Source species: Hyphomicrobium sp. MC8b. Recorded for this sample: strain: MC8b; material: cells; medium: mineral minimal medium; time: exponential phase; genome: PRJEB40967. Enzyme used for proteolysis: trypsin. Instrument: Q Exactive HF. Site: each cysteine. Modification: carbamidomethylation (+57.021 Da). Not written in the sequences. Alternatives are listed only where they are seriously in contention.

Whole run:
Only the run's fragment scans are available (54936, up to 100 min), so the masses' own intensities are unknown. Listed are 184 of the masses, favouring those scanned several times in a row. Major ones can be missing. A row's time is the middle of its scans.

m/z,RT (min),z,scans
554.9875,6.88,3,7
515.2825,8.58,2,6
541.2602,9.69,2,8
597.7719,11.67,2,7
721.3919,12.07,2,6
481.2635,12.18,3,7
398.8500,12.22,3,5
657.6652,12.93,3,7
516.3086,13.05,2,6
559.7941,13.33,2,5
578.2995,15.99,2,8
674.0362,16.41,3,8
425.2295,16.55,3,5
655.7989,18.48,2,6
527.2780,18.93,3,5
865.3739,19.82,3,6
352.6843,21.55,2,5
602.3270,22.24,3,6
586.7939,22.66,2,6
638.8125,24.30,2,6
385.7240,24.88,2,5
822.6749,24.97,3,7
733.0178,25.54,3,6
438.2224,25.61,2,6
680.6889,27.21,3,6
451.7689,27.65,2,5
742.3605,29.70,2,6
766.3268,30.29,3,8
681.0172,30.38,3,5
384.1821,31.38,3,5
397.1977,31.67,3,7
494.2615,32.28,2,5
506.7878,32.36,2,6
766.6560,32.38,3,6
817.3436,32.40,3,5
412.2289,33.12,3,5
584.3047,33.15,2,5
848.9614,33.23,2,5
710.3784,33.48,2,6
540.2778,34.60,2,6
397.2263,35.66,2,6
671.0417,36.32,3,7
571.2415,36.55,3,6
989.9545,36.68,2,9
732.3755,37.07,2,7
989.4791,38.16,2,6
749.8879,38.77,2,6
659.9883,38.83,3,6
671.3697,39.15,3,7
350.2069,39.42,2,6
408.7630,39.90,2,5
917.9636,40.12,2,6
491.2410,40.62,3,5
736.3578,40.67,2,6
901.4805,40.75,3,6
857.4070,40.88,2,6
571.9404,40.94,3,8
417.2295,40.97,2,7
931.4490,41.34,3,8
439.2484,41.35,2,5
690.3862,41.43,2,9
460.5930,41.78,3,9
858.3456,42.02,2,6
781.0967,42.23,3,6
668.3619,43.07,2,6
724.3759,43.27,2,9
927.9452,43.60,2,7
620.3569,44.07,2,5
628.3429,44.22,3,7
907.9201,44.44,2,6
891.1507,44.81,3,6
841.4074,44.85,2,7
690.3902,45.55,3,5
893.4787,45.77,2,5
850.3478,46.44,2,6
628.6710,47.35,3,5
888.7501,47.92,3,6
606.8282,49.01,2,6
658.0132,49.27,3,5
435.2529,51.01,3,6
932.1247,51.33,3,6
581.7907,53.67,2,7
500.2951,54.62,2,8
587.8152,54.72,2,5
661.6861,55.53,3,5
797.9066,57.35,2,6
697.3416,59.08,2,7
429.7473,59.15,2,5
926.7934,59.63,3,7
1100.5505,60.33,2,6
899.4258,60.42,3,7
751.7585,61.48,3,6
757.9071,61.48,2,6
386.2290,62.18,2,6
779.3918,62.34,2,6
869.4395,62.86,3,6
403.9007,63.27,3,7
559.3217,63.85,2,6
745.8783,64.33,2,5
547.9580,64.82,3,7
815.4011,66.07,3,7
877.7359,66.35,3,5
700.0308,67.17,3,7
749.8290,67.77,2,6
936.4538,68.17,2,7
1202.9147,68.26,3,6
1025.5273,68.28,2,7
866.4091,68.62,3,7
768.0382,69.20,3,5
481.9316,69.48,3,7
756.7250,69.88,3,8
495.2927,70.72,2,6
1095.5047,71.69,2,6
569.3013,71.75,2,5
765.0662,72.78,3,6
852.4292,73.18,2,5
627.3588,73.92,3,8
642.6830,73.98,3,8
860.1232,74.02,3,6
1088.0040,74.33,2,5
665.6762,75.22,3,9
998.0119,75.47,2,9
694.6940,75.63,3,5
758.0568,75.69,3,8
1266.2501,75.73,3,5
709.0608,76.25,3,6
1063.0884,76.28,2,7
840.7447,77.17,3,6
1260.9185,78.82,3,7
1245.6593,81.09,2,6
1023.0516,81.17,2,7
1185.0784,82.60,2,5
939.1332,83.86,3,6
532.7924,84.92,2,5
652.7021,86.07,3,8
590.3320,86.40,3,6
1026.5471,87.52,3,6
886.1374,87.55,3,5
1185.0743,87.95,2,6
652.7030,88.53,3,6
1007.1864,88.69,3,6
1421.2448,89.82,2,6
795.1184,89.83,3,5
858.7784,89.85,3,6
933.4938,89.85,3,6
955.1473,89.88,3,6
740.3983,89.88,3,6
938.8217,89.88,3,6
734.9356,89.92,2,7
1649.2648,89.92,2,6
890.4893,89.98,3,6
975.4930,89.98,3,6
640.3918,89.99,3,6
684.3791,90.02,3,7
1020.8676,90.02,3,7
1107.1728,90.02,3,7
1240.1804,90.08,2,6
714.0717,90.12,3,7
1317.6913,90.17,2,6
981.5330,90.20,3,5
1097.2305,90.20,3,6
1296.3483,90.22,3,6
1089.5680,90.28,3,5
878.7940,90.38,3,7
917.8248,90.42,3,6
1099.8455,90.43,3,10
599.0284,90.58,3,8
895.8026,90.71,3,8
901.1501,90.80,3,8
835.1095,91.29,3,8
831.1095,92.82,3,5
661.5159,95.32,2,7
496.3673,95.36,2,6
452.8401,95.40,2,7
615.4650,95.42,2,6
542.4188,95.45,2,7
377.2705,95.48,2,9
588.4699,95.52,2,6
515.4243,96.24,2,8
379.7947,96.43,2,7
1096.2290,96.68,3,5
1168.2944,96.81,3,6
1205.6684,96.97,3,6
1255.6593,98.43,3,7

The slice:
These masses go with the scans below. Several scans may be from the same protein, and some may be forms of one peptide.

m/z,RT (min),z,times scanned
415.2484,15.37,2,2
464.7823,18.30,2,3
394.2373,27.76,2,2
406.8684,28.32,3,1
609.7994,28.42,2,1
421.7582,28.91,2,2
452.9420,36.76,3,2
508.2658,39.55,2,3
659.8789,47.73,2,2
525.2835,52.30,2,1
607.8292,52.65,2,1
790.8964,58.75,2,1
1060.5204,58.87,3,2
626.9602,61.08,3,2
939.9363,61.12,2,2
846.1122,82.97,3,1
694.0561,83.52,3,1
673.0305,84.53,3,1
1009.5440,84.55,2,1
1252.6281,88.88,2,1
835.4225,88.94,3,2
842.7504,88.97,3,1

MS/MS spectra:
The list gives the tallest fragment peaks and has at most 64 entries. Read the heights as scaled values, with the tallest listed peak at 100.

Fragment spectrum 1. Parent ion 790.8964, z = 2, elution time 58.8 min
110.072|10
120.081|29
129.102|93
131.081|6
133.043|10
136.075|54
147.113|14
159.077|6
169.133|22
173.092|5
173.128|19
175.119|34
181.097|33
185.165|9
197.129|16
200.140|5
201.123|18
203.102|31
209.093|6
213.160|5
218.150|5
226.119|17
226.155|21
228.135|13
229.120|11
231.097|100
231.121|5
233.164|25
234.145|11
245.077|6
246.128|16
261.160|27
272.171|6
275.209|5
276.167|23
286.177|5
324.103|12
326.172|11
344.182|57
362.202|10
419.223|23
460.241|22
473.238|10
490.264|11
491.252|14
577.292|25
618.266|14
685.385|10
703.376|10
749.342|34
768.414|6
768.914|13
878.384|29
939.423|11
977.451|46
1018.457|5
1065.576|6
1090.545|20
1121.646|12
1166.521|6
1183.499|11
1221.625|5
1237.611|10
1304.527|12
Rank 1: TELFIVEGDSAGGSAK
Probability correct: 0.50
Lower-ranked matches: TEIFIVEGDSAGGSAK - 0.50
From: DNA gyrase subunit B (gyrB, N0AYI5, Hyphomicrobium denitrificans)
Identified fragments, taking the likeliest candidate: 231.097 -> b2; 129.102 -> y1-H2O; 344.182 -> b3; 977.451 -> y11; 749.342 -> y9; 203.102 -> a2; 120.081 -> imm(F); 878.384 -> y10; 261.160 -> int LF; 577.292 -> y7; 233.164 -> int LF-CO; 419.223 -> y5; 1090.545 -> y12; 201.123 -> y2-NH3; 491.252 -> b4; 147.113 -> y1; 490.264 -> y6; 326.172 -> b3-H2O; 229.120 -> int VE; 473.238 -> b4-H2O; 362.202 -> y4; 685.385 -> b6-H2O; 1237.611 -> y13; 185.165 -> int IV-CO; 131.081 -> int SA-CO; 159.077 -> int SA; 200.140 -> y2-H2O; 213.160 -> int IV; 218.150 -> y2

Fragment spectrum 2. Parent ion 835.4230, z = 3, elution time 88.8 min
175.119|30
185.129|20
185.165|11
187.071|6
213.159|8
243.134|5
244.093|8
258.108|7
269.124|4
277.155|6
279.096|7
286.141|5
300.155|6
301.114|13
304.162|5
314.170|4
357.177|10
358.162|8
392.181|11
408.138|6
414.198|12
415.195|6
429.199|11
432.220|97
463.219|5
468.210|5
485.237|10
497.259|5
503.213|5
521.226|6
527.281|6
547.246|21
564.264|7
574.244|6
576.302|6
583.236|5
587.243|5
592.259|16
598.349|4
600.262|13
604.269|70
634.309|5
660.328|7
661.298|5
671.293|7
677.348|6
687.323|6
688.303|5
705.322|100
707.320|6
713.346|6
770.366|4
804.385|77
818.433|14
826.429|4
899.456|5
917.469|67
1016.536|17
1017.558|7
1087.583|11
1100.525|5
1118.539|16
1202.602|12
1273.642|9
Rank 1: ALEDYLIDQGLADAVLVTGDGAER
Probability correct: 0.99
From: DNA gyrase subunit B (gyrB, N0AYI5, Hyphomicrobium denitrificans)
Identified fragments: 705.322 -> y7; 432.220 -> y4; 804.385 -> y8; 604.269 -> y6; 917.469 -> y9; 175.119 -> y1; 547.246 -> y5; 185.129 -> b2; 1016.536 -> y10; 592.259 -> b5; 1118.539 -> b10; 818.433 -> b7; 301.114 -> int DQG; 1202.602 -> y12; 414.198 -> int IDQG; 429.199 -> b4; 392.181 -> int DYL; 1087.583 -> y11; 185.165 -> int VL-CO; 357.177 -> int IDQ; 1273.642 -> y13; 213.159 -> int VL; 244.093 -> int DQ; 358.162 -> int LED; 564.264 -> a5; 258.108 -> int ADA; 279.096 -> int DY; 300.155 -> int LAD; 408.138 -> int EDY; 277.155 -> int YL; 187.071 -> int AD; 415.195 -> y4-NH3; 521.226 -> int LEDY; 286.141 -> int DAV; 1100.525 -> b10-H2O; 304.162 -> y2; 587.243 -> y6-NH3; 899.456 -> y9-H2O; 243.134 -> int LE; 314.170 -> b3

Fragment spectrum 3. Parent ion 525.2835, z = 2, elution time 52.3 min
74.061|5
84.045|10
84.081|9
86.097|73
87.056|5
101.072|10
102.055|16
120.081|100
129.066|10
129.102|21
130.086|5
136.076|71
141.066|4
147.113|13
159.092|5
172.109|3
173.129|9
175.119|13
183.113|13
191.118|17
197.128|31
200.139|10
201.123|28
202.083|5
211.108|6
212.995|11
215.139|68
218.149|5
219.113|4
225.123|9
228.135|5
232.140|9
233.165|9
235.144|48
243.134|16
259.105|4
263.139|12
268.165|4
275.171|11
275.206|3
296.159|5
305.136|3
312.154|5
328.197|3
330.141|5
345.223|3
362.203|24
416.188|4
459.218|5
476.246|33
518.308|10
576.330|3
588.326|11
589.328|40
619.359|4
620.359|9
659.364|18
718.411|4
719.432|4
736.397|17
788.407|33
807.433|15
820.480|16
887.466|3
Rank 1: ELAFLNSGAK
Probability correct: 0.99
From: DNA gyrase subunit B (gyrB, N0AYI5, Hyphomicrobium denitrificans)
Identified fragments: 120.081 -> imm(F); 86.097 -> imm(L/I); 215.139 -> a2; 589.328 -> y6; 476.246 -> y5; 201.123 -> y2-NH3; 362.203 -> y4; 129.102 -> y1-H2O; 191.118 -> int AF-CO; 736.397 -> y7; 102.055 -> a1; 243.134 -> b2; 807.433 -> y8; 147.113 -> y1; 275.171 -> y3; 101.072 -> int GA-CO; 84.045 -> imm(E-H2O); 200.139 -> y2-H2O; 129.066 -> int GA; 84.081 -> imm(K-NH3); 225.123 -> b2-H2O; 228.135 -> int LN; 87.056 -> imm(N); 202.083 -> int NS; 459.218 -> y5-NH3; 296.159 -> b3-H2O; 218.149 -> y2; 130.086 -> y1-NH3; 330.141 -> int NSGA; 219.113 -> int AF; 259.105 -> int NSG
Probably co-isolated: YVEAGWLGR [z=2] - 175.119 -> y1; 232.140 -> y2; 263.139 -> b2; 345.223 -> y3; 588.326 -> y5; 659.364 -> y6; 788.407 -> y7; 887.466 -> y8

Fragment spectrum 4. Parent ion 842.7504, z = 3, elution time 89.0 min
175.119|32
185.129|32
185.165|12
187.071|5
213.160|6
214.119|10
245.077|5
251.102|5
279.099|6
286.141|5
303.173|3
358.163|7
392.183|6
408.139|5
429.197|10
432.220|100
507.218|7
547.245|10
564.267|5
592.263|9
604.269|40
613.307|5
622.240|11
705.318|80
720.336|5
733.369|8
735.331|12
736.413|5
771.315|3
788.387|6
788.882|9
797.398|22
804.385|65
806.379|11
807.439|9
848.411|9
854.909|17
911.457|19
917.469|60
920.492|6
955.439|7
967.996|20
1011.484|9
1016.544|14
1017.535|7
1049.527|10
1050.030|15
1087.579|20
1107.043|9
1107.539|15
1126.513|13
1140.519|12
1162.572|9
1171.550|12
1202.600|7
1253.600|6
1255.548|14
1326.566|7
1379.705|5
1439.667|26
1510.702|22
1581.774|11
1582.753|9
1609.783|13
Against scan 2, this peptide measures about 21.98 Da heavier. The peaks in common include that scan's y5, y6, y7, y8, y9, y10, y11 and y12. Moved by the same mass: scan 2's b10 to 1140.519.
Rank 1: ALEDYLIDQGLADAVLVTGDGAER, carrying a sodium ion in place of a proton (+21.982 Da) at an undetermined site
Probability correct: 0.90
From: DNA gyrase subunit B (gyrB, N0AYI5, Hyphomicrobium denitrificans)
Identified fragments: 432.220 -> y4; 705.318 -> y7; 804.385 -> y8; 917.469 -> y9; 604.269 -> y6; 175.119 -> y1; 185.129 -> b2; 1439.667 -> b13; 1510.702 -> b14; 1087.579 -> y11; 967.996 -> y19^2; 911.457 -> y18^2; 854.909 -> y17^2; 1050.030 -> y20^2 13C; 1107.539 -> y21^2 13C; 1016.544 -> y10; 1609.783 -> b15; 1140.519 -> b10; 185.165 -> int VL-CO; 1581.774 -> a15; 1049.527 -> y20^2; 547.245 -> y5; 429.197 -> b4; 592.263 -> b5; 1107.043 -> y21^2; 358.163 -> int LED; 955.439 -> b8; 1202.600 -> y12; 279.099 -> int DY; 392.183 -> int DYL; 1253.600 -> b11; 213.160 -> int VL; 245.077 -> int ED; 408.139 -> int EDY; 286.141 -> int DAV; 564.267 -> a5; 251.102 -> int ID[+21.9819]; 187.071 -> int AD

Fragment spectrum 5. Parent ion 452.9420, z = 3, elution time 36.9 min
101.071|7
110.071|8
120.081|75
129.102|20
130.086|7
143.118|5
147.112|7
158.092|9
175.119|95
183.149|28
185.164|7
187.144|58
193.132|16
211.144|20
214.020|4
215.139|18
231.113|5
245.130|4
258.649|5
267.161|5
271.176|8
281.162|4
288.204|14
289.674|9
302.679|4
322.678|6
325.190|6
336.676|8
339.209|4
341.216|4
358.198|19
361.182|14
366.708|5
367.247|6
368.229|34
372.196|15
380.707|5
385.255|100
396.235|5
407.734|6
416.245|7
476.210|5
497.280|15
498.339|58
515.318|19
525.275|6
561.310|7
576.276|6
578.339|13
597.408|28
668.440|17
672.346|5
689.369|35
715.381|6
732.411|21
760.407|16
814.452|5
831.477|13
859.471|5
Rank 1: KREFQAVLPIR
Probability correct: 0.99
From: DNA gyrase subunit B (gyrB, N0AYI5, Hyphomicrobium denitrificans)
Identified fragments: 385.255 -> y3; 175.119 -> y1; 120.081 -> imm(F); 498.339 -> y4; 689.369 -> b5; 368.229 -> y3-NH3; 183.149 -> int LP-CO; 597.408 -> y5; 732.411 -> a6; 211.144 -> int LP; 668.440 -> y6; 760.407 -> b6; 193.132 -> y3^2; 372.196 -> b6-NH3^2; 288.204 -> y2; 831.477 -> a7; 158.092 -> y1-NH3; 271.176 -> y2-NH3; 336.676 -> b5-NH3^2; 561.310 -> b4; 101.071 -> imm(Q); 367.247 -> y3-H2O; 859.471 -> b7; 476.210 -> int EFQA; 672.346 -> b5-NH3; 396.235 -> b3-H2O; 380.707 -> b6^2; 281.162 -> b4^2

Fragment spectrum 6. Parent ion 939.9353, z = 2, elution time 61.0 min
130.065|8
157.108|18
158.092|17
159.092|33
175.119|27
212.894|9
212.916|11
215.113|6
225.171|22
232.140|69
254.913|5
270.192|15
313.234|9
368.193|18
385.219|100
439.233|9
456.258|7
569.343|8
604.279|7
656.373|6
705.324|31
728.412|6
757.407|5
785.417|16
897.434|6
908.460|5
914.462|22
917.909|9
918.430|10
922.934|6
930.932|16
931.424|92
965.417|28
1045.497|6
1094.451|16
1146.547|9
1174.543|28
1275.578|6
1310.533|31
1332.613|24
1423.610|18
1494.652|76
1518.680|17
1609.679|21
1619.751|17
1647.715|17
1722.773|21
Rank 1: RLDSIAEEMETGWEGR
Probability correct: 0.99
From: a variant or close relative of DNA gyrase subunit B (gyrB, N0AYI5, Hyphomicrobium denitrificans)
Identified fragments: 385.219 -> b3; 931.424 -> parent-NH3^2; 1494.652 -> y13; 232.140 -> y2; 159.092 -> imm(W); 705.324 -> y6; 965.417 -> y8; 1174.543 -> b10; 175.119 -> y1; 1332.613 -> b12; 914.462 -> b8; 1722.773 -> y15; 1609.679 -> y14; 157.108 -> y1-H2O; 368.193 -> b3-NH3; 1647.715 -> b14; 158.092 -> y1-NH3; 1518.680 -> b13; 785.417 -> b7; 1094.451 -> y9; 930.932 -> parent-H2O^2; 270.192 -> b2; 1146.547 -> a10; 604.279 -> y5; 1045.497 -> b9; 656.373 -> b6; 897.434 -> b8-NH3; 215.113 -> y2-NH3; 1275.578 -> b11

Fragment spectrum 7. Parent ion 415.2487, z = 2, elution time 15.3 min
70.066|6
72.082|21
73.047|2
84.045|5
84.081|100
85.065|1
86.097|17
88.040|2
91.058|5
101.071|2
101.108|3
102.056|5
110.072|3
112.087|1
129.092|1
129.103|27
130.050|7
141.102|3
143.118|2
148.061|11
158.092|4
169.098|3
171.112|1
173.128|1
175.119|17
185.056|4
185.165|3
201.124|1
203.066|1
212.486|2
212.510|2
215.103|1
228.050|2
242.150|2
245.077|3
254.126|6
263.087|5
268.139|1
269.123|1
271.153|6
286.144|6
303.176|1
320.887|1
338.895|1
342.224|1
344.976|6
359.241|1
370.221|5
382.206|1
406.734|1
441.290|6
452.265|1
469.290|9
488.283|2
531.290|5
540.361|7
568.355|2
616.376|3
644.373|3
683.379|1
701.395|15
Rank 1: KGLDLQR
Probability correct: 0.90
From: a variant or close relative of DNA gyrase subunit B (gyrB, N0AYI5, Hyphomicrobium denitrificans)
Identified fragments: 84.081 -> imm(K-NH3); 86.097 -> imm(L/I); 175.119 -> y1; 701.395 -> y6; 84.045 -> imm(Q-NH3); 531.290 -> y4; 158.092 -> y1-NH3; 169.098 -> b2-NH3; 644.373 -> y5; 101.108 -> a1; 88.040 -> imm(D); 101.071 -> imm(Q); 683.379 -> y6-H2O; 406.734 -> parent-NH3^2; 112.087 -> imm(R-NH3); 303.176 -> y2

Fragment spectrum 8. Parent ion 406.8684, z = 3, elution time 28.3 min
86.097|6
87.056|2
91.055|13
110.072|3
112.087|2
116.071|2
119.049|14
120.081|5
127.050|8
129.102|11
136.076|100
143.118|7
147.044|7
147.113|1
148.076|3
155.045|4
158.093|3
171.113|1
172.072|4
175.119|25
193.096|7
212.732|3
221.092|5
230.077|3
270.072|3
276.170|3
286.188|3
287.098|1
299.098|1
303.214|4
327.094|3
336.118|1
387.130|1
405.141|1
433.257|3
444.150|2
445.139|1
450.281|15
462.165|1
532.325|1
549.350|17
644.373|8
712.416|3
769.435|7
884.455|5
Rank 1: YGNDGYVFKR
Probability correct: 0.99
From: a variant or close relative of DNA gyrase subunit B (gyrB, N0AYI5, Hyphomicrobium denitrificans)
Identified fragments: 136.076 -> imm(Y); 175.119 -> y1; 549.350 -> y4; 450.281 -> y3; 769.435 -> y6; 193.096 -> a2; 120.081 -> imm(F); 221.092 -> b2; 884.455 -> y7; 172.072 -> int GN; 303.214 -> y2; 433.257 -> y3-NH3; 712.416 -> y5; 158.093 -> y1-NH3; 230.077 -> int ND; 276.170 -> int FK; 286.188 -> y2-NH3; 87.056 -> imm(N); 112.087 -> imm(R-NH3); 336.118 -> int DGY; 287.098 -> int GND; 532.325 -> y4-NH3

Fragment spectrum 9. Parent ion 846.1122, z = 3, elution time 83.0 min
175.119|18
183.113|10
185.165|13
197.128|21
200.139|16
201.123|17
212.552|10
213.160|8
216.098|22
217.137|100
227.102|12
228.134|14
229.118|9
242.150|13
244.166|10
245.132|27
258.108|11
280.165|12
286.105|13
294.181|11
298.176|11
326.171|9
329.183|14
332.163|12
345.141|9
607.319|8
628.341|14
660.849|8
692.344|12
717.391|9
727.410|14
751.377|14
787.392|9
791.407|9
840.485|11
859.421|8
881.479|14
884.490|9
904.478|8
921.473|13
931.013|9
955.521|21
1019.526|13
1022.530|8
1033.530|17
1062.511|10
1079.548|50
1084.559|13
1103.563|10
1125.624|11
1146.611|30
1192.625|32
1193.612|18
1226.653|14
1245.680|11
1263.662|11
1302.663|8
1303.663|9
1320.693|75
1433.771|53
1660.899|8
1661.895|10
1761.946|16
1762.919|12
Rank 1: MLSSEQVTNIIGALGTGIGRDEFK
Probability correct: 0.90
From: DNA gyrase subunit B (gyrB, N0AYI5, Hyphomicrobium denitrificans)
Identified fragments: 217.137 -> a2; 1320.693 -> y13; 1433.771 -> y14; 1079.548 -> y10; 1192.625 -> y11; 245.132 -> b2; 216.098 -> int TN; 201.123 -> int LS; 200.139 -> int QV-CO; 1761.946 -> y17; 881.479 -> y17^2; 228.134 -> int QV; 329.183 -> int QVT; 751.377 -> y6; 921.473 -> y8; 332.163 -> b3; 1263.662 -> y12; 294.181 -> y2; 258.108 -> int EQ; 1661.895 -> y16 13C; 183.113 -> int LS-H2O; 1062.511 -> y10-NH3; 717.391 -> y14^2; 345.141 -> int SEQ; 1303.663 -> y13-NH3; 931.013 -> y18^2; 660.849 -> y13^2; 1660.899 -> y16; 1022.530 -> y9
Probably co-isolated: LQVEHPVTELVTGIDLVEQM[+15.9949]IR [z=3] - 175.119 -> y1; 242.150 -> b2; 607.319 -> b5; 692.344 -> y5; 791.407 -> y6; 1033.530 -> b9; 1146.611 -> b10; 1245.680 -> b11

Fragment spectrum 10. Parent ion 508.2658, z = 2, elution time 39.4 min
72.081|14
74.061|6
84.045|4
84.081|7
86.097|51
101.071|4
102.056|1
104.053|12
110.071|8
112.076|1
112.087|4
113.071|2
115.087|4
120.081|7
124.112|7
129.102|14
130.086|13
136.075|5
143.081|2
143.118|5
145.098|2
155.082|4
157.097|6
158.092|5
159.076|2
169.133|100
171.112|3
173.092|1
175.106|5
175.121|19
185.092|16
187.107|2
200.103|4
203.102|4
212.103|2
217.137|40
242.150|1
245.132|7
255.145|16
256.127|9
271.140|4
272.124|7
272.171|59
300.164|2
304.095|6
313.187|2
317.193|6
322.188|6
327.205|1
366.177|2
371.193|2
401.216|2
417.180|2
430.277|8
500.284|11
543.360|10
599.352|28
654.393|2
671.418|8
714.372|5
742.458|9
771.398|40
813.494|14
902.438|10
Rank 1: LMGDVVEPR
Probability correct: 0.99
From: a variant or close relative of DNA gyrase subunit B (gyrB, N0AYI5, Hyphomicrobium denitrificans)
Identified fragments: 272.171 -> y2; 86.097 -> imm(L/I); 217.137 -> a2; 771.398 -> y7; 599.352 -> y5; 175.121 -> y1; 255.145 -> y2-NH3; 72.081 -> imm(V); 104.053 -> imm(M); 500.284 -> y4; 902.438 -> y8; 272.124 -> int GDV; 245.132 -> b2; 304.095 -> int MGD; 714.372 -> y6; 158.092 -> y1-NH3; 112.087 -> imm(R-NH3); 84.045 -> imm(E-H2O); 371.193 -> int GDVV; 401.216 -> y3; 417.180 -> b4; 102.056 -> imm(E)

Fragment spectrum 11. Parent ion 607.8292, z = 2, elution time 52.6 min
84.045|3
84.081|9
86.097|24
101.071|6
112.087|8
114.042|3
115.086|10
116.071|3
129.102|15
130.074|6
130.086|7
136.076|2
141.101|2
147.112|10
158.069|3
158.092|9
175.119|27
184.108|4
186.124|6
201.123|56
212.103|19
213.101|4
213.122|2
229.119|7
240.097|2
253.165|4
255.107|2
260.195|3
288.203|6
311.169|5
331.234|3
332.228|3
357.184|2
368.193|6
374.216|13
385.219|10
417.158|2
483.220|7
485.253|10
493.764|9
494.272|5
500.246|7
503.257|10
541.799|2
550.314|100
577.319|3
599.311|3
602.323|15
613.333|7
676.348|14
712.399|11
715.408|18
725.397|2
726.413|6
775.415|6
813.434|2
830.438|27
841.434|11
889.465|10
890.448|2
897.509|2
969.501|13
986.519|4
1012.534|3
Rank 1: DLRDIVEQAR
Probability correct: 0.99
From: DNA gyrase subunit B (gyrB, N0AYI5, Hyphomicrobium denitrificans)
Identified fragments: 550.314 -> y9^2; 201.123 -> a2; 830.438 -> y7; 175.119 -> y1; 86.097 -> imm(L/I); 715.408 -> y6; 602.323 -> y5; 969.501 -> b8; 374.216 -> y3; 841.434 -> b7; 712.399 -> b6; 485.253 -> b8^2; 503.257 -> y4; 385.219 -> b3; 158.092 -> y1-NH3; 112.087 -> imm(R-NH3); 500.246 -> b4; 483.220 -> b4-NH3; 613.333 -> b5; 229.119 -> b2; 368.193 -> b3-NH3; 101.071 -> imm(Q); 84.045 -> imm(E-H2O); 599.311 -> parent-NH3^2; 541.799 -> y9-NH3^2; 357.184 -> y3-NH3
Probably co-isolated: DIPNVSEEALK [z=2] - 147.112 -> y1; 260.195 -> y2; 331.234 -> y3; 676.348 -> y6; 775.415 -> y7; 889.465 -> y8; 986.519 -> y9

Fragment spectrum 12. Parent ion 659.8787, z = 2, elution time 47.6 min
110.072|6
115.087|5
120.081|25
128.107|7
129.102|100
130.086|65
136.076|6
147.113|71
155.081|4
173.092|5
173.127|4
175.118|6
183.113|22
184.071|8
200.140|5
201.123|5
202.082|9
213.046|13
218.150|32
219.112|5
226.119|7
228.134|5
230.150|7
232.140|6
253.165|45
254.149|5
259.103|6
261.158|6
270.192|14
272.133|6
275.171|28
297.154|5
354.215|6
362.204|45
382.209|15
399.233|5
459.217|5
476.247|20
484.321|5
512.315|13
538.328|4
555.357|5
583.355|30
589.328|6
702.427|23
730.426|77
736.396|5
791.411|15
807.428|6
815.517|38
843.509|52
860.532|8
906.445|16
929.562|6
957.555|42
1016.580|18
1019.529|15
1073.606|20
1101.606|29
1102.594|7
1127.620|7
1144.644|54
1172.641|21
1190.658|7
Against scan 3, this peptide measures about 269.19 Da heavier. Shared peaks include scan 3's y1, y2, y3, y4, y5, y6, y7 and y8. Moved by the same mass: that scan's b2 to 512.315 (b4 here).
Rank 1: LRELAFLNSGAK
Probability correct: 0.99
From: DNA gyrase subunit B (gyrB, N0AYI5, Hyphomicrobium denitrificans)
Identified fragments: 129.102 -> y1-H2O; 730.426 -> b6; 147.113 -> y1; 130.086 -> y1-NH3; 1144.644 -> a11; 843.509 -> b7; 253.165 -> b2-NH3; 362.204 -> y4; 957.555 -> b8; 815.517 -> a7; 218.150 -> y2; 583.355 -> b5; 1101.606 -> b10; 275.171 -> y3; 120.081 -> imm(F); 702.427 -> a6; 1172.641 -> b11; 1073.606 -> a10; 476.247 -> y5; 382.209 -> b3-NH3; 270.192 -> b2; 512.315 -> b4; 202.082 -> int NS; 184.071 -> int NS-H2O; 589.328 -> y6; 259.103 -> int NSG; 807.428 -> y8; 261.158 -> int FL; 929.562 -> a8; 484.321 -> a4; 736.396 -> y7; 555.357 -> a5; 228.134 -> int LN; 201.123 -> y2-NH3; 459.217 -> y5-NH3; 219.112 -> int AF; 399.233 -> b3; 200.140 -> y2-H2O

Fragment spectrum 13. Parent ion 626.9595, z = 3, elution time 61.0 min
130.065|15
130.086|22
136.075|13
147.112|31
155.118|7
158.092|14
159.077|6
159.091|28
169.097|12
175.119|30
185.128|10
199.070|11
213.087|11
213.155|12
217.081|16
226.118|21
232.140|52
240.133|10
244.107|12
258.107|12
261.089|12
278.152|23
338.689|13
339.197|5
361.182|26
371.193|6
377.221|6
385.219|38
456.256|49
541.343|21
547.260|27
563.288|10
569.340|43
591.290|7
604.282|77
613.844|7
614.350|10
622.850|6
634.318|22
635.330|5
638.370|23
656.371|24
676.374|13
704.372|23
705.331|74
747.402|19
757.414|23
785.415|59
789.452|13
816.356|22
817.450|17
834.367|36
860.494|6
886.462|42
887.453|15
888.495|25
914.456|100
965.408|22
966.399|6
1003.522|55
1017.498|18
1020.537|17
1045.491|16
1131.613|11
The same neutral mass as scan 6, in a different charge state and at about the same time. The peaks in common include scan 6's b7, b8, b9, y1, y2, y5, y6 and y8.
Rank 1: RLDSIAEEMETGWEGR
Probability correct: 0.99
From: a variant or close relative of DNA gyrase subunit B (gyrB, N0AYI5, Hyphomicrobium denitrificans)
Identified fragments: 914.456 -> b8; 604.282 -> y5; 705.331 -> y6; 785.415 -> b7; 232.140 -> y2; 886.462 -> a8; 385.219 -> b3; 834.367 -> y7; 175.119 -> y1; 159.091 -> imm(W); 547.260 -> y4; 361.182 -> y3; 656.371 -> b6; 757.414 -> a7; 965.408 -> y8; 816.356 -> y7-H2O; 1017.498 -> a9; 1045.491 -> b9; 158.092 -> y1-NH3; 244.107 -> int GW; 261.089 -> int EM; 185.128 -> int IA; 159.077 -> int TG
Probably co-isolated: VGDRYILADKLAADVMK [z=3] - 147.112 -> y1; 278.152 -> y2; 377.221 -> y3; 563.288 -> y5; 591.290 -> b5; 634.318 -> y6; 704.372 -> b6; 747.402 -> y7; 817.450 -> b7; 888.495 -> b8; 1003.522 -> b9; 1131.613 -> b10

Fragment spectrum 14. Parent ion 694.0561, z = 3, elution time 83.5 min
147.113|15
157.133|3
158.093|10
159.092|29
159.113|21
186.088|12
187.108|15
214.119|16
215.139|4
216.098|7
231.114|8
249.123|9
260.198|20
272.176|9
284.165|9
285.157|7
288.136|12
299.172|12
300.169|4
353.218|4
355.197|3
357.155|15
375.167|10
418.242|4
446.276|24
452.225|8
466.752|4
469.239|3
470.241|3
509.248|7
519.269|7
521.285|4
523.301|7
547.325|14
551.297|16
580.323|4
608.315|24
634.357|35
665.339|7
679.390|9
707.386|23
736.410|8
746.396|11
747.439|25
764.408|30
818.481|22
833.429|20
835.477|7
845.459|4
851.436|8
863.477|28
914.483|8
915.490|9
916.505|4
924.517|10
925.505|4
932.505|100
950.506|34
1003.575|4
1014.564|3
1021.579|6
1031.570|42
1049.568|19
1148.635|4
Rank 1: VSGGLHGVGVSVVNALSTWLK
Probability correct: 0.99
From: DNA gyrase subunit B (gyrB, N0AYI5, Hyphomicrobium denitrificans)
Identified fragments: 634.357 -> y5; 950.506 -> b11; 764.408 -> b9; 159.092 -> imm(W); 863.477 -> b10; 747.439 -> y6; 608.315 -> b7; 446.276 -> y3; 707.386 -> b8; 818.481 -> y7; 159.113 -> a2; 260.198 -> y2; 1049.568 -> b12; 551.297 -> b6; 214.119 -> int VN; 147.113 -> y1; 357.155 -> int STW-H2O; 187.108 -> b2; 547.325 -> y4; 186.088 -> int NA; 288.136 -> int TW; 299.172 -> int NAL; 746.396 -> b9-H2O; 375.167 -> int STW; 158.093 -> int NA-CO; 272.176 -> int WL-CO; 915.490 -> y8-NH3; 679.390 -> a8; 736.410 -> a9; 523.301 -> a6; 285.157 -> int VNA; 835.477 -> a10; 1021.579 -> a12; 845.459 -> b10-H2O; 300.169 -> int WL; 580.323 -> a7; 1148.635 -> b13; 466.752 -> b11-H2O^2; 1014.564 -> y9-NH3

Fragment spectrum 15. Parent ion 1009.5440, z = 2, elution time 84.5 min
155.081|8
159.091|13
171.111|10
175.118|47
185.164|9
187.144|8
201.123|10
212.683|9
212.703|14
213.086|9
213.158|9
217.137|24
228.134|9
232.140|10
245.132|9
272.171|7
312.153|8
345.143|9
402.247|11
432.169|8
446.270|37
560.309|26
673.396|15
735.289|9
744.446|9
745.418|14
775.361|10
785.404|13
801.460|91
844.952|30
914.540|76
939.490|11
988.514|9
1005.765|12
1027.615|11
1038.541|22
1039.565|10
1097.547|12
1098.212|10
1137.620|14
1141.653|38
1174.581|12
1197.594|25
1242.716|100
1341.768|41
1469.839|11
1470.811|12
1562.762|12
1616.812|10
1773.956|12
Rank 1: MLSSEQVTNIIGALGTGIGR as its M+1 isotope
Probability correct: 0.99
From: DNA gyrase subunit B (gyrB, N0AYI5, Hyphomicrobium denitrificans)
Identified fragments: 1242.716 -> y13; 801.460 -> y9; 914.540 -> y10; 175.118 -> y1; 1341.768 -> y14; 1141.653 -> y12; 560.309 -> y6; 217.137 -> a2; 673.396 -> y7; 1027.615 -> y11; 1469.839 -> y15; 402.247 -> y4; 171.111 -> int IG; 775.361 -> b7; 232.140 -> y2; 201.123 -> int LS; 228.134 -> int QV; 744.446 -> y8; 245.132 -> b2; 432.169 -> int SSEQ

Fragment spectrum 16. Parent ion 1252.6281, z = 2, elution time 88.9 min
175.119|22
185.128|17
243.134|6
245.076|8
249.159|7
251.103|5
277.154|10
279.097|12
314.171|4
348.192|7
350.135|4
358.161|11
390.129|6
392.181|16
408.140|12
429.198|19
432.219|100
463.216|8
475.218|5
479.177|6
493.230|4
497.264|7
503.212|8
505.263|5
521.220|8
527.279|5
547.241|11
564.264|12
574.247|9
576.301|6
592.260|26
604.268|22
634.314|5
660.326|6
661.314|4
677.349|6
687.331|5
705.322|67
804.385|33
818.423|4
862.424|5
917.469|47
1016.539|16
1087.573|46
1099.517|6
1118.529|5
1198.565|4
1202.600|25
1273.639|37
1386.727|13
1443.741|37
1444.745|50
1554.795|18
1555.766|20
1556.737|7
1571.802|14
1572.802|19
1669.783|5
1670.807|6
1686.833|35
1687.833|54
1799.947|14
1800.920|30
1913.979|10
Same neutral mass as scan 2, in a different charge state and at about the same time. Recurring here: scan 2's y6, y7, y8, y9, y10, y11, y12 and y13.
Rank 1: ALEDYLIDQGLADAVLVTGDGAER
Probability correct: 0.99
From: DNA gyrase subunit B (gyrB, N0AYI5, Hyphomicrobium denitrificans)
Identified fragments: 432.219 -> y4; 705.322 -> y7; 1687.833 -> y17 13C; 1444.745 -> y15 13C; 917.469 -> y9; 1087.573 -> y11; 1443.741 -> y15; 1273.639 -> y13; 1686.833 -> y17; 804.385 -> y8; 592.260 -> b5; 1202.600 -> y12; 175.119 -> y1; 604.268 -> y6; 1572.802 -> y16 13C; 429.198 -> b4; 185.128 -> b2; 392.181 -> int DYL; 1016.539 -> y10; 1799.947 -> b17; 1571.802 -> y16; 1386.727 -> y14; 408.140 -> int EDY; 564.264 -> a5; 279.097 -> int DY; 547.241 -> y5; 358.161 -> int LED; 277.154 -> int YL; 574.247 -> b5-H2O; 245.076 -> int ED; 521.220 -> int LEDY; 249.159 -> int YL-CO; 390.129 -> int EDY-H2O; 243.134 -> int LE; 1118.529 -> b10; 687.331 -> b6-H2O; 251.103 -> int DY-CO; 505.263 -> int DYLI; 314.171 -> b3; 818.423 -> b7

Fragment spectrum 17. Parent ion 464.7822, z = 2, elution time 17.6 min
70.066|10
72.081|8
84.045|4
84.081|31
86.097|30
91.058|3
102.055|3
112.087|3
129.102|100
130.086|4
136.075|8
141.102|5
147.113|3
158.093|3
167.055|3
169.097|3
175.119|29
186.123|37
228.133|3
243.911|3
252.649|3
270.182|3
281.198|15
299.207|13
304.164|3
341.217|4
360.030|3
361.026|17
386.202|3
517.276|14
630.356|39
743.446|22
Rank 1: GKILNVER
Probability correct: 0.90
From: DNA gyrase subunit B (gyrB, N0AYI5, Hyphomicrobium denitrificans)
Identified fragments: 630.356 -> y5; 186.123 -> b2; 84.081 -> imm(K-NH3); 86.097 -> imm(L/I); 175.119 -> y1; 743.446 -> y6; 281.198 -> b3-H2O; 517.276 -> y4; 299.207 -> b3; 72.081 -> imm(V); 84.045 -> imm(E-H2O); 341.217 -> int ILN; 228.133 -> int LN; 102.055 -> imm(E); 304.164 -> y2; 386.202 -> y3-NH3; 169.097 -> b2-NH3; 112.087 -> imm(R-NH3); 158.093 -> y1-NH3

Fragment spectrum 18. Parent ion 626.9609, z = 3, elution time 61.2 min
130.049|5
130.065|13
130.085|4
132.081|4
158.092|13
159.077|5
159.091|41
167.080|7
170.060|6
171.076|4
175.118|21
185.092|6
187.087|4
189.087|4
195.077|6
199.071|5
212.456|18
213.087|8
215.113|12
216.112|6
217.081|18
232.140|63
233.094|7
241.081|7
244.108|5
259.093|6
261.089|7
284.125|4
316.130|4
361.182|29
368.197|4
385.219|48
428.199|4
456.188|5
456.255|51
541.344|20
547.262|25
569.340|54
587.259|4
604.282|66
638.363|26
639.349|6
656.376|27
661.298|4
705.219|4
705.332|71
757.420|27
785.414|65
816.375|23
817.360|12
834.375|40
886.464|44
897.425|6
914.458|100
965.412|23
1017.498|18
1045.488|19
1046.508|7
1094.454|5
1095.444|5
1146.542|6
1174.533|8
Same precursor as scan 13 and at about the same time. The peaks in common include that scan's y1, y2, y3, y4, y5, y6, y7 and y8.
Rank 1: RLDSIAEEMETGWEGR
Probability correct: 0.99
From: a variant or close relative of DNA gyrase subunit B (gyrB, N0AYI5, Hyphomicrobium denitrificans)
Identified fragments: 914.458 -> b8; 705.332 -> y6; 604.282 -> y5; 785.414 -> b7; 232.140 -> y2; 385.219 -> b3; 886.464 -> a8; 159.091 -> imm(W); 834.375 -> y7; 361.182 -> y3; 757.420 -> a7; 656.376 -> b6; 638.363 -> b6-H2O; 547.262 -> y4; 965.412 -> y8; 175.118 -> y1; 1045.488 -> b9; 1017.498 -> a9; 158.092 -> y1-NH3; 215.113 -> y2-NH3; 1174.533 -> b10; 261.089 -> int EM; 241.081 -> int EE-H2O; 233.094 -> int EM-CO; 259.093 -> int EE; 897.425 -> b8-NH3; 1146.542 -> a10; 639.349 -> b6-NH3; 216.112 -> int GW-CO; 244.108 -> int GW; 1094.454 -> y9; 159.077 -> int TG; 316.130 -> int WE; 587.259 -> y5-NH3; 368.197 -> b3-NH3

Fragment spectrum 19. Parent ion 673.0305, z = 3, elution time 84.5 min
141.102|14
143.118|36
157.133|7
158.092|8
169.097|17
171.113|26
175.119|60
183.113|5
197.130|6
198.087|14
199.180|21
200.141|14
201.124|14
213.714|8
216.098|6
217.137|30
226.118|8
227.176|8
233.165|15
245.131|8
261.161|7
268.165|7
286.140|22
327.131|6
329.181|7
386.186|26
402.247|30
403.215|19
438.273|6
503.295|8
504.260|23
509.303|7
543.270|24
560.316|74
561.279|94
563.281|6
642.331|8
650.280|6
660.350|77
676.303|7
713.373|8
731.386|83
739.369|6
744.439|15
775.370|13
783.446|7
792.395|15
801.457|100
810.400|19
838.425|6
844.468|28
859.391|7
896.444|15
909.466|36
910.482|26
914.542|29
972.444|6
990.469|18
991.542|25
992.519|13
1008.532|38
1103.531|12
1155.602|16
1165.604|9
Compared with scan 9, the neutral mass is about 519.25 Da lighter. The peaks in common include that scan's b2. Shifted by that mass: that scan's y9 to 503.295 (y5 here), y10 to 560.316 (y6 here), y13 to 801.457 (y9 here), y14 to 914.542 (y10 here).
Rank 1: MLSSEQVTNIIGALGTGIGR
Probability correct: 0.99
From: DNA gyrase subunit B (gyrB, N0AYI5, Hyphomicrobium denitrificans)
Identified fragments: 801.457 -> y9; 560.316 -> y6; 175.119 -> y1; 402.247 -> y4; 217.137 -> a2; 914.542 -> y10; 990.469 -> b9; 744.439 -> y8; 198.087 -> int GTG-H2O; 775.370 -> b7; 1103.531 -> b10; 245.131 -> b2; 158.092 -> y1-NH3; 503.295 -> y5; 329.181 -> int QVT; 859.391 -> b8-NH3; 783.446 -> y9-H2O; 676.303 -> b6; 216.098 -> int GTG; 972.444 -> b9-H2O

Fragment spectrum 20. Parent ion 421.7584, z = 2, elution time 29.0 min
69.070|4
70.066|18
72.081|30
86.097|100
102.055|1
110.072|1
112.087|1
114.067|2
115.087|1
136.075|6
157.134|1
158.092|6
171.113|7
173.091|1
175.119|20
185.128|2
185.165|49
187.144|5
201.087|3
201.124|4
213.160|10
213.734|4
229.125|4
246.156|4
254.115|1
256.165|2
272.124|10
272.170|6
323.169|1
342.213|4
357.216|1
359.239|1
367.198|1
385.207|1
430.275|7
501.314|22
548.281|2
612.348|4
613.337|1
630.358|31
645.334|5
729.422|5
Rank 1: IVEAALAR
Probability correct: 0.99
From: DNA gyrase subunit B (gyrB, N0AYI5, Hyphomicrobium denitrificans)
Identified fragments: 86.097 -> imm(L/I); 185.165 -> a2; 630.358 -> y6; 72.081 -> imm(V); 501.314 -> y5; 175.119 -> y1; 272.124 -> int EAA; 213.160 -> b2; 430.275 -> y4; 158.092 -> y1-NH3; 729.422 -> y7; 246.156 -> y2; 342.213 -> y3-NH3; 612.348 -> y6-H2O; 201.087 -> int EA; 185.128 -> int AL; 256.165 -> int AAL; 112.087 -> imm(R-NH3); 254.115 -> int EAA-H2O; 157.134 -> int AL-CO; 173.091 -> int EA-CO; 359.239 -> y3; 385.207 -> int EAAL; 102.055 -> imm(E)

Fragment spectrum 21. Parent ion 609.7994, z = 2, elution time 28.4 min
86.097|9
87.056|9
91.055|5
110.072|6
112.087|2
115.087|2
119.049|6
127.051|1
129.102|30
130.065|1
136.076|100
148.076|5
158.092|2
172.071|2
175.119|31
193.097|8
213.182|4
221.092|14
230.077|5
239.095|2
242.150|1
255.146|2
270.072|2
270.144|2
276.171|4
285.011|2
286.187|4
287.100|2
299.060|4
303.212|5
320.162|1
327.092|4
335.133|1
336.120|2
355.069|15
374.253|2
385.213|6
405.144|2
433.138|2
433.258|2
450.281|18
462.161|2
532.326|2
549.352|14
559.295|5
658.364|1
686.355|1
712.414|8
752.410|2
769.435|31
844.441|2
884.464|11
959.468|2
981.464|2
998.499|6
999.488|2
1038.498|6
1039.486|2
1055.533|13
Same neutral mass as scan 8, at another charge and at about the same time. Shared peaks include scan 8's b2, y1, y2, y3, y4, y5, y6 and y7.
Rank 1: YGNDGYVFKR
Probability correct: 0.99
From: a variant or close relative of DNA gyrase subunit B (gyrB, N0AYI5, Hyphomicrobium denitrificans)
Identified fragments: 136.076 -> imm(Y); 769.435 -> y6; 175.119 -> y1; 450.281 -> y3; 549.352 -> y4; 221.092 -> b2; 1055.533 -> y9; 884.464 -> y7; 87.056 -> imm(N); 193.097 -> a2; 712.414 -> y5; 998.499 -> y8; 1038.498 -> y9-NH3; 230.077 -> int ND; 303.212 -> y2; 276.171 -> int FK; 286.187 -> y2-NH3; 287.100 -> int GND; 112.087 -> imm(R-NH3); 433.258 -> y3-NH3; 532.326 -> y4-NH3; 158.092 -> y1-NH3; 336.120 -> int DGY; 433.138 -> b4-NH3; 172.071 -> int GN; 752.410 -> y6-NH3; 320.162 -> int GYV; 335.133 -> b3

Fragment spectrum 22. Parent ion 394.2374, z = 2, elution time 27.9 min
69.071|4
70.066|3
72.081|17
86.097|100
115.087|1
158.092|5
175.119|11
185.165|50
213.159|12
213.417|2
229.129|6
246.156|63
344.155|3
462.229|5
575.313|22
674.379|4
Rank 1: IVLTDAR
Probability correct: 0.99
From: DNA gyrase subunit B (gyrB, N0AYI5, Hyphomicrobium denitrificans)
Identified fragments: 86.097 -> imm(L/I); 246.156 -> y2; 185.165 -> a2; 575.313 -> y5; 72.081 -> imm(V); 213.159 -> b2; 175.119 -> y1; 229.129 -> y2-NH3; 462.229 -> y4; 158.092 -> y1-NH3; 674.379 -> y6; 344.155 -> y3-NH3

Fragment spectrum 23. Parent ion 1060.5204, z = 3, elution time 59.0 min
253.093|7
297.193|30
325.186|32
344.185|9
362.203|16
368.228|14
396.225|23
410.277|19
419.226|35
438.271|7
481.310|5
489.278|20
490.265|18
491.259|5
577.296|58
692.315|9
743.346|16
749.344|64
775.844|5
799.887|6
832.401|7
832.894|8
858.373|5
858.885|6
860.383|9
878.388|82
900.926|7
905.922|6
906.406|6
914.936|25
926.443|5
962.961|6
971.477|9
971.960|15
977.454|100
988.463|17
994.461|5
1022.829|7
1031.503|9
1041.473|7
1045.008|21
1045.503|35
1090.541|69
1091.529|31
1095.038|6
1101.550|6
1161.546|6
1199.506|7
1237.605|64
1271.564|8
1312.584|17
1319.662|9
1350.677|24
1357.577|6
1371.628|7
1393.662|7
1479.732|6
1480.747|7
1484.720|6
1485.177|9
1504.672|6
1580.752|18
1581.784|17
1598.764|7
Rank 1: LPGGLAECQDRDASKTELFIVEGDSAGGSAK as its M+1 isotope
Probability correct: 0.99
From: DNA gyrase subunit B (gyrB, N0AYI5, Hyphomicrobium denitrificans)
Identified fragments: 977.454 -> y11; 878.388 -> y10; 1090.541 -> y12; 749.344 -> y9; 1237.605 -> y13; 577.296 -> y7; 419.226 -> y5; 1045.503 -> b19^2 13C; 325.186 -> b4; 297.193 -> a4; 914.936 -> b17^2; 1350.677 -> y14; 396.225 -> int PGGLA; 1045.008 -> b19^2; 410.277 -> a5; 490.265 -> y6; 1312.584 -> b12; 362.203 -> y4; 692.315 -> y8; 971.477 -> b18^2; 860.383 -> y10-H2O; 344.185 -> int TEL; 1598.764 -> b15; 1041.473 -> b10; 438.271 -> b5; 1480.747 -> y15 13C; 962.961 -> b18-NH3^2; 1484.720 -> y29^2; 906.406 -> b17-NH3^2; 799.887 -> b15^2; 1479.732 -> y15; 1101.550 -> b20^2; 905.922 -> b17-H2O^2; 926.443 -> b9

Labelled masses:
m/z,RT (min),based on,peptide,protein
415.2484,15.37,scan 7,KGLDLQR,a variant or close relative of gyrB
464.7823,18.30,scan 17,GKILNVER,gyrB
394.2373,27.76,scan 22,IVLTDAR,gyrB
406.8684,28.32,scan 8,YGNDGYVFKR,a variant or close relative of gyrB
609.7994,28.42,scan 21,YGNDGYVFKR,a variant or close relative of gyrB
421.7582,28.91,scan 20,IVEAALAR,gyrB
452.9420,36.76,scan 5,KREFQAVLPIR,gyrB
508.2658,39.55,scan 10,LMGDVVEPR,a variant or close relative of gyrB
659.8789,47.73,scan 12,LRELAFLNSGAK,gyrB
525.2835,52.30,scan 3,ELAFLNSGAK,gyrB
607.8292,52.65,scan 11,DLRDIVEQAR,gyrB
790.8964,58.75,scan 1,TELFIVEGDSAGGSAK (I or L uncertain),gyrB
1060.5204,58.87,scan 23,LPGGLAECQDRDASKTELFIVEGDSAGGSAK as its M+1 isotope,gyrB
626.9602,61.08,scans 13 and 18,RLDSIAEEMETGWEGR,a variant or close relative of gyrB
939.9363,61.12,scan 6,RLDSIAEEMETGWEGR,a variant or close relative of gyrB
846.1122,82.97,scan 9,MLSSEQVTNIIGALGTGIGRDEFK,gyrB
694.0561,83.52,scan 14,VSGGLHGVGVSVVNALSTWLK,gyrB
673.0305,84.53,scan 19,MLSSEQVTNIIGALGTGIGR,gyrB
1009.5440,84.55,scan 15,MLSSEQVTNIIGALGTGIGR as its M+1 isotope,gyrB
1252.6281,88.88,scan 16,ALEDYLIDQGLADAVLVTGDGAER,gyrB
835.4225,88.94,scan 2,ALEDYLIDQGLADAVLVTGDGAER,gyrB
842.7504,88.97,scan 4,ALEDYLIDQGLADAVLVTGDGAER + a sodium ion in place of a proton (+21.982 Da) (site open),gyrB

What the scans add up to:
- Scans 1, 2, 3, 4, 5, 6, 7, 8, 9, 10, 11, 12, 13, 14, 15, 16, 17, 18, 19, 20, 21, 22 and 23: 17 peptides of DNA gyrase subunit B (gyrB, N0AYI5, Hyphomicrobium denitrificans) or of its close relatives.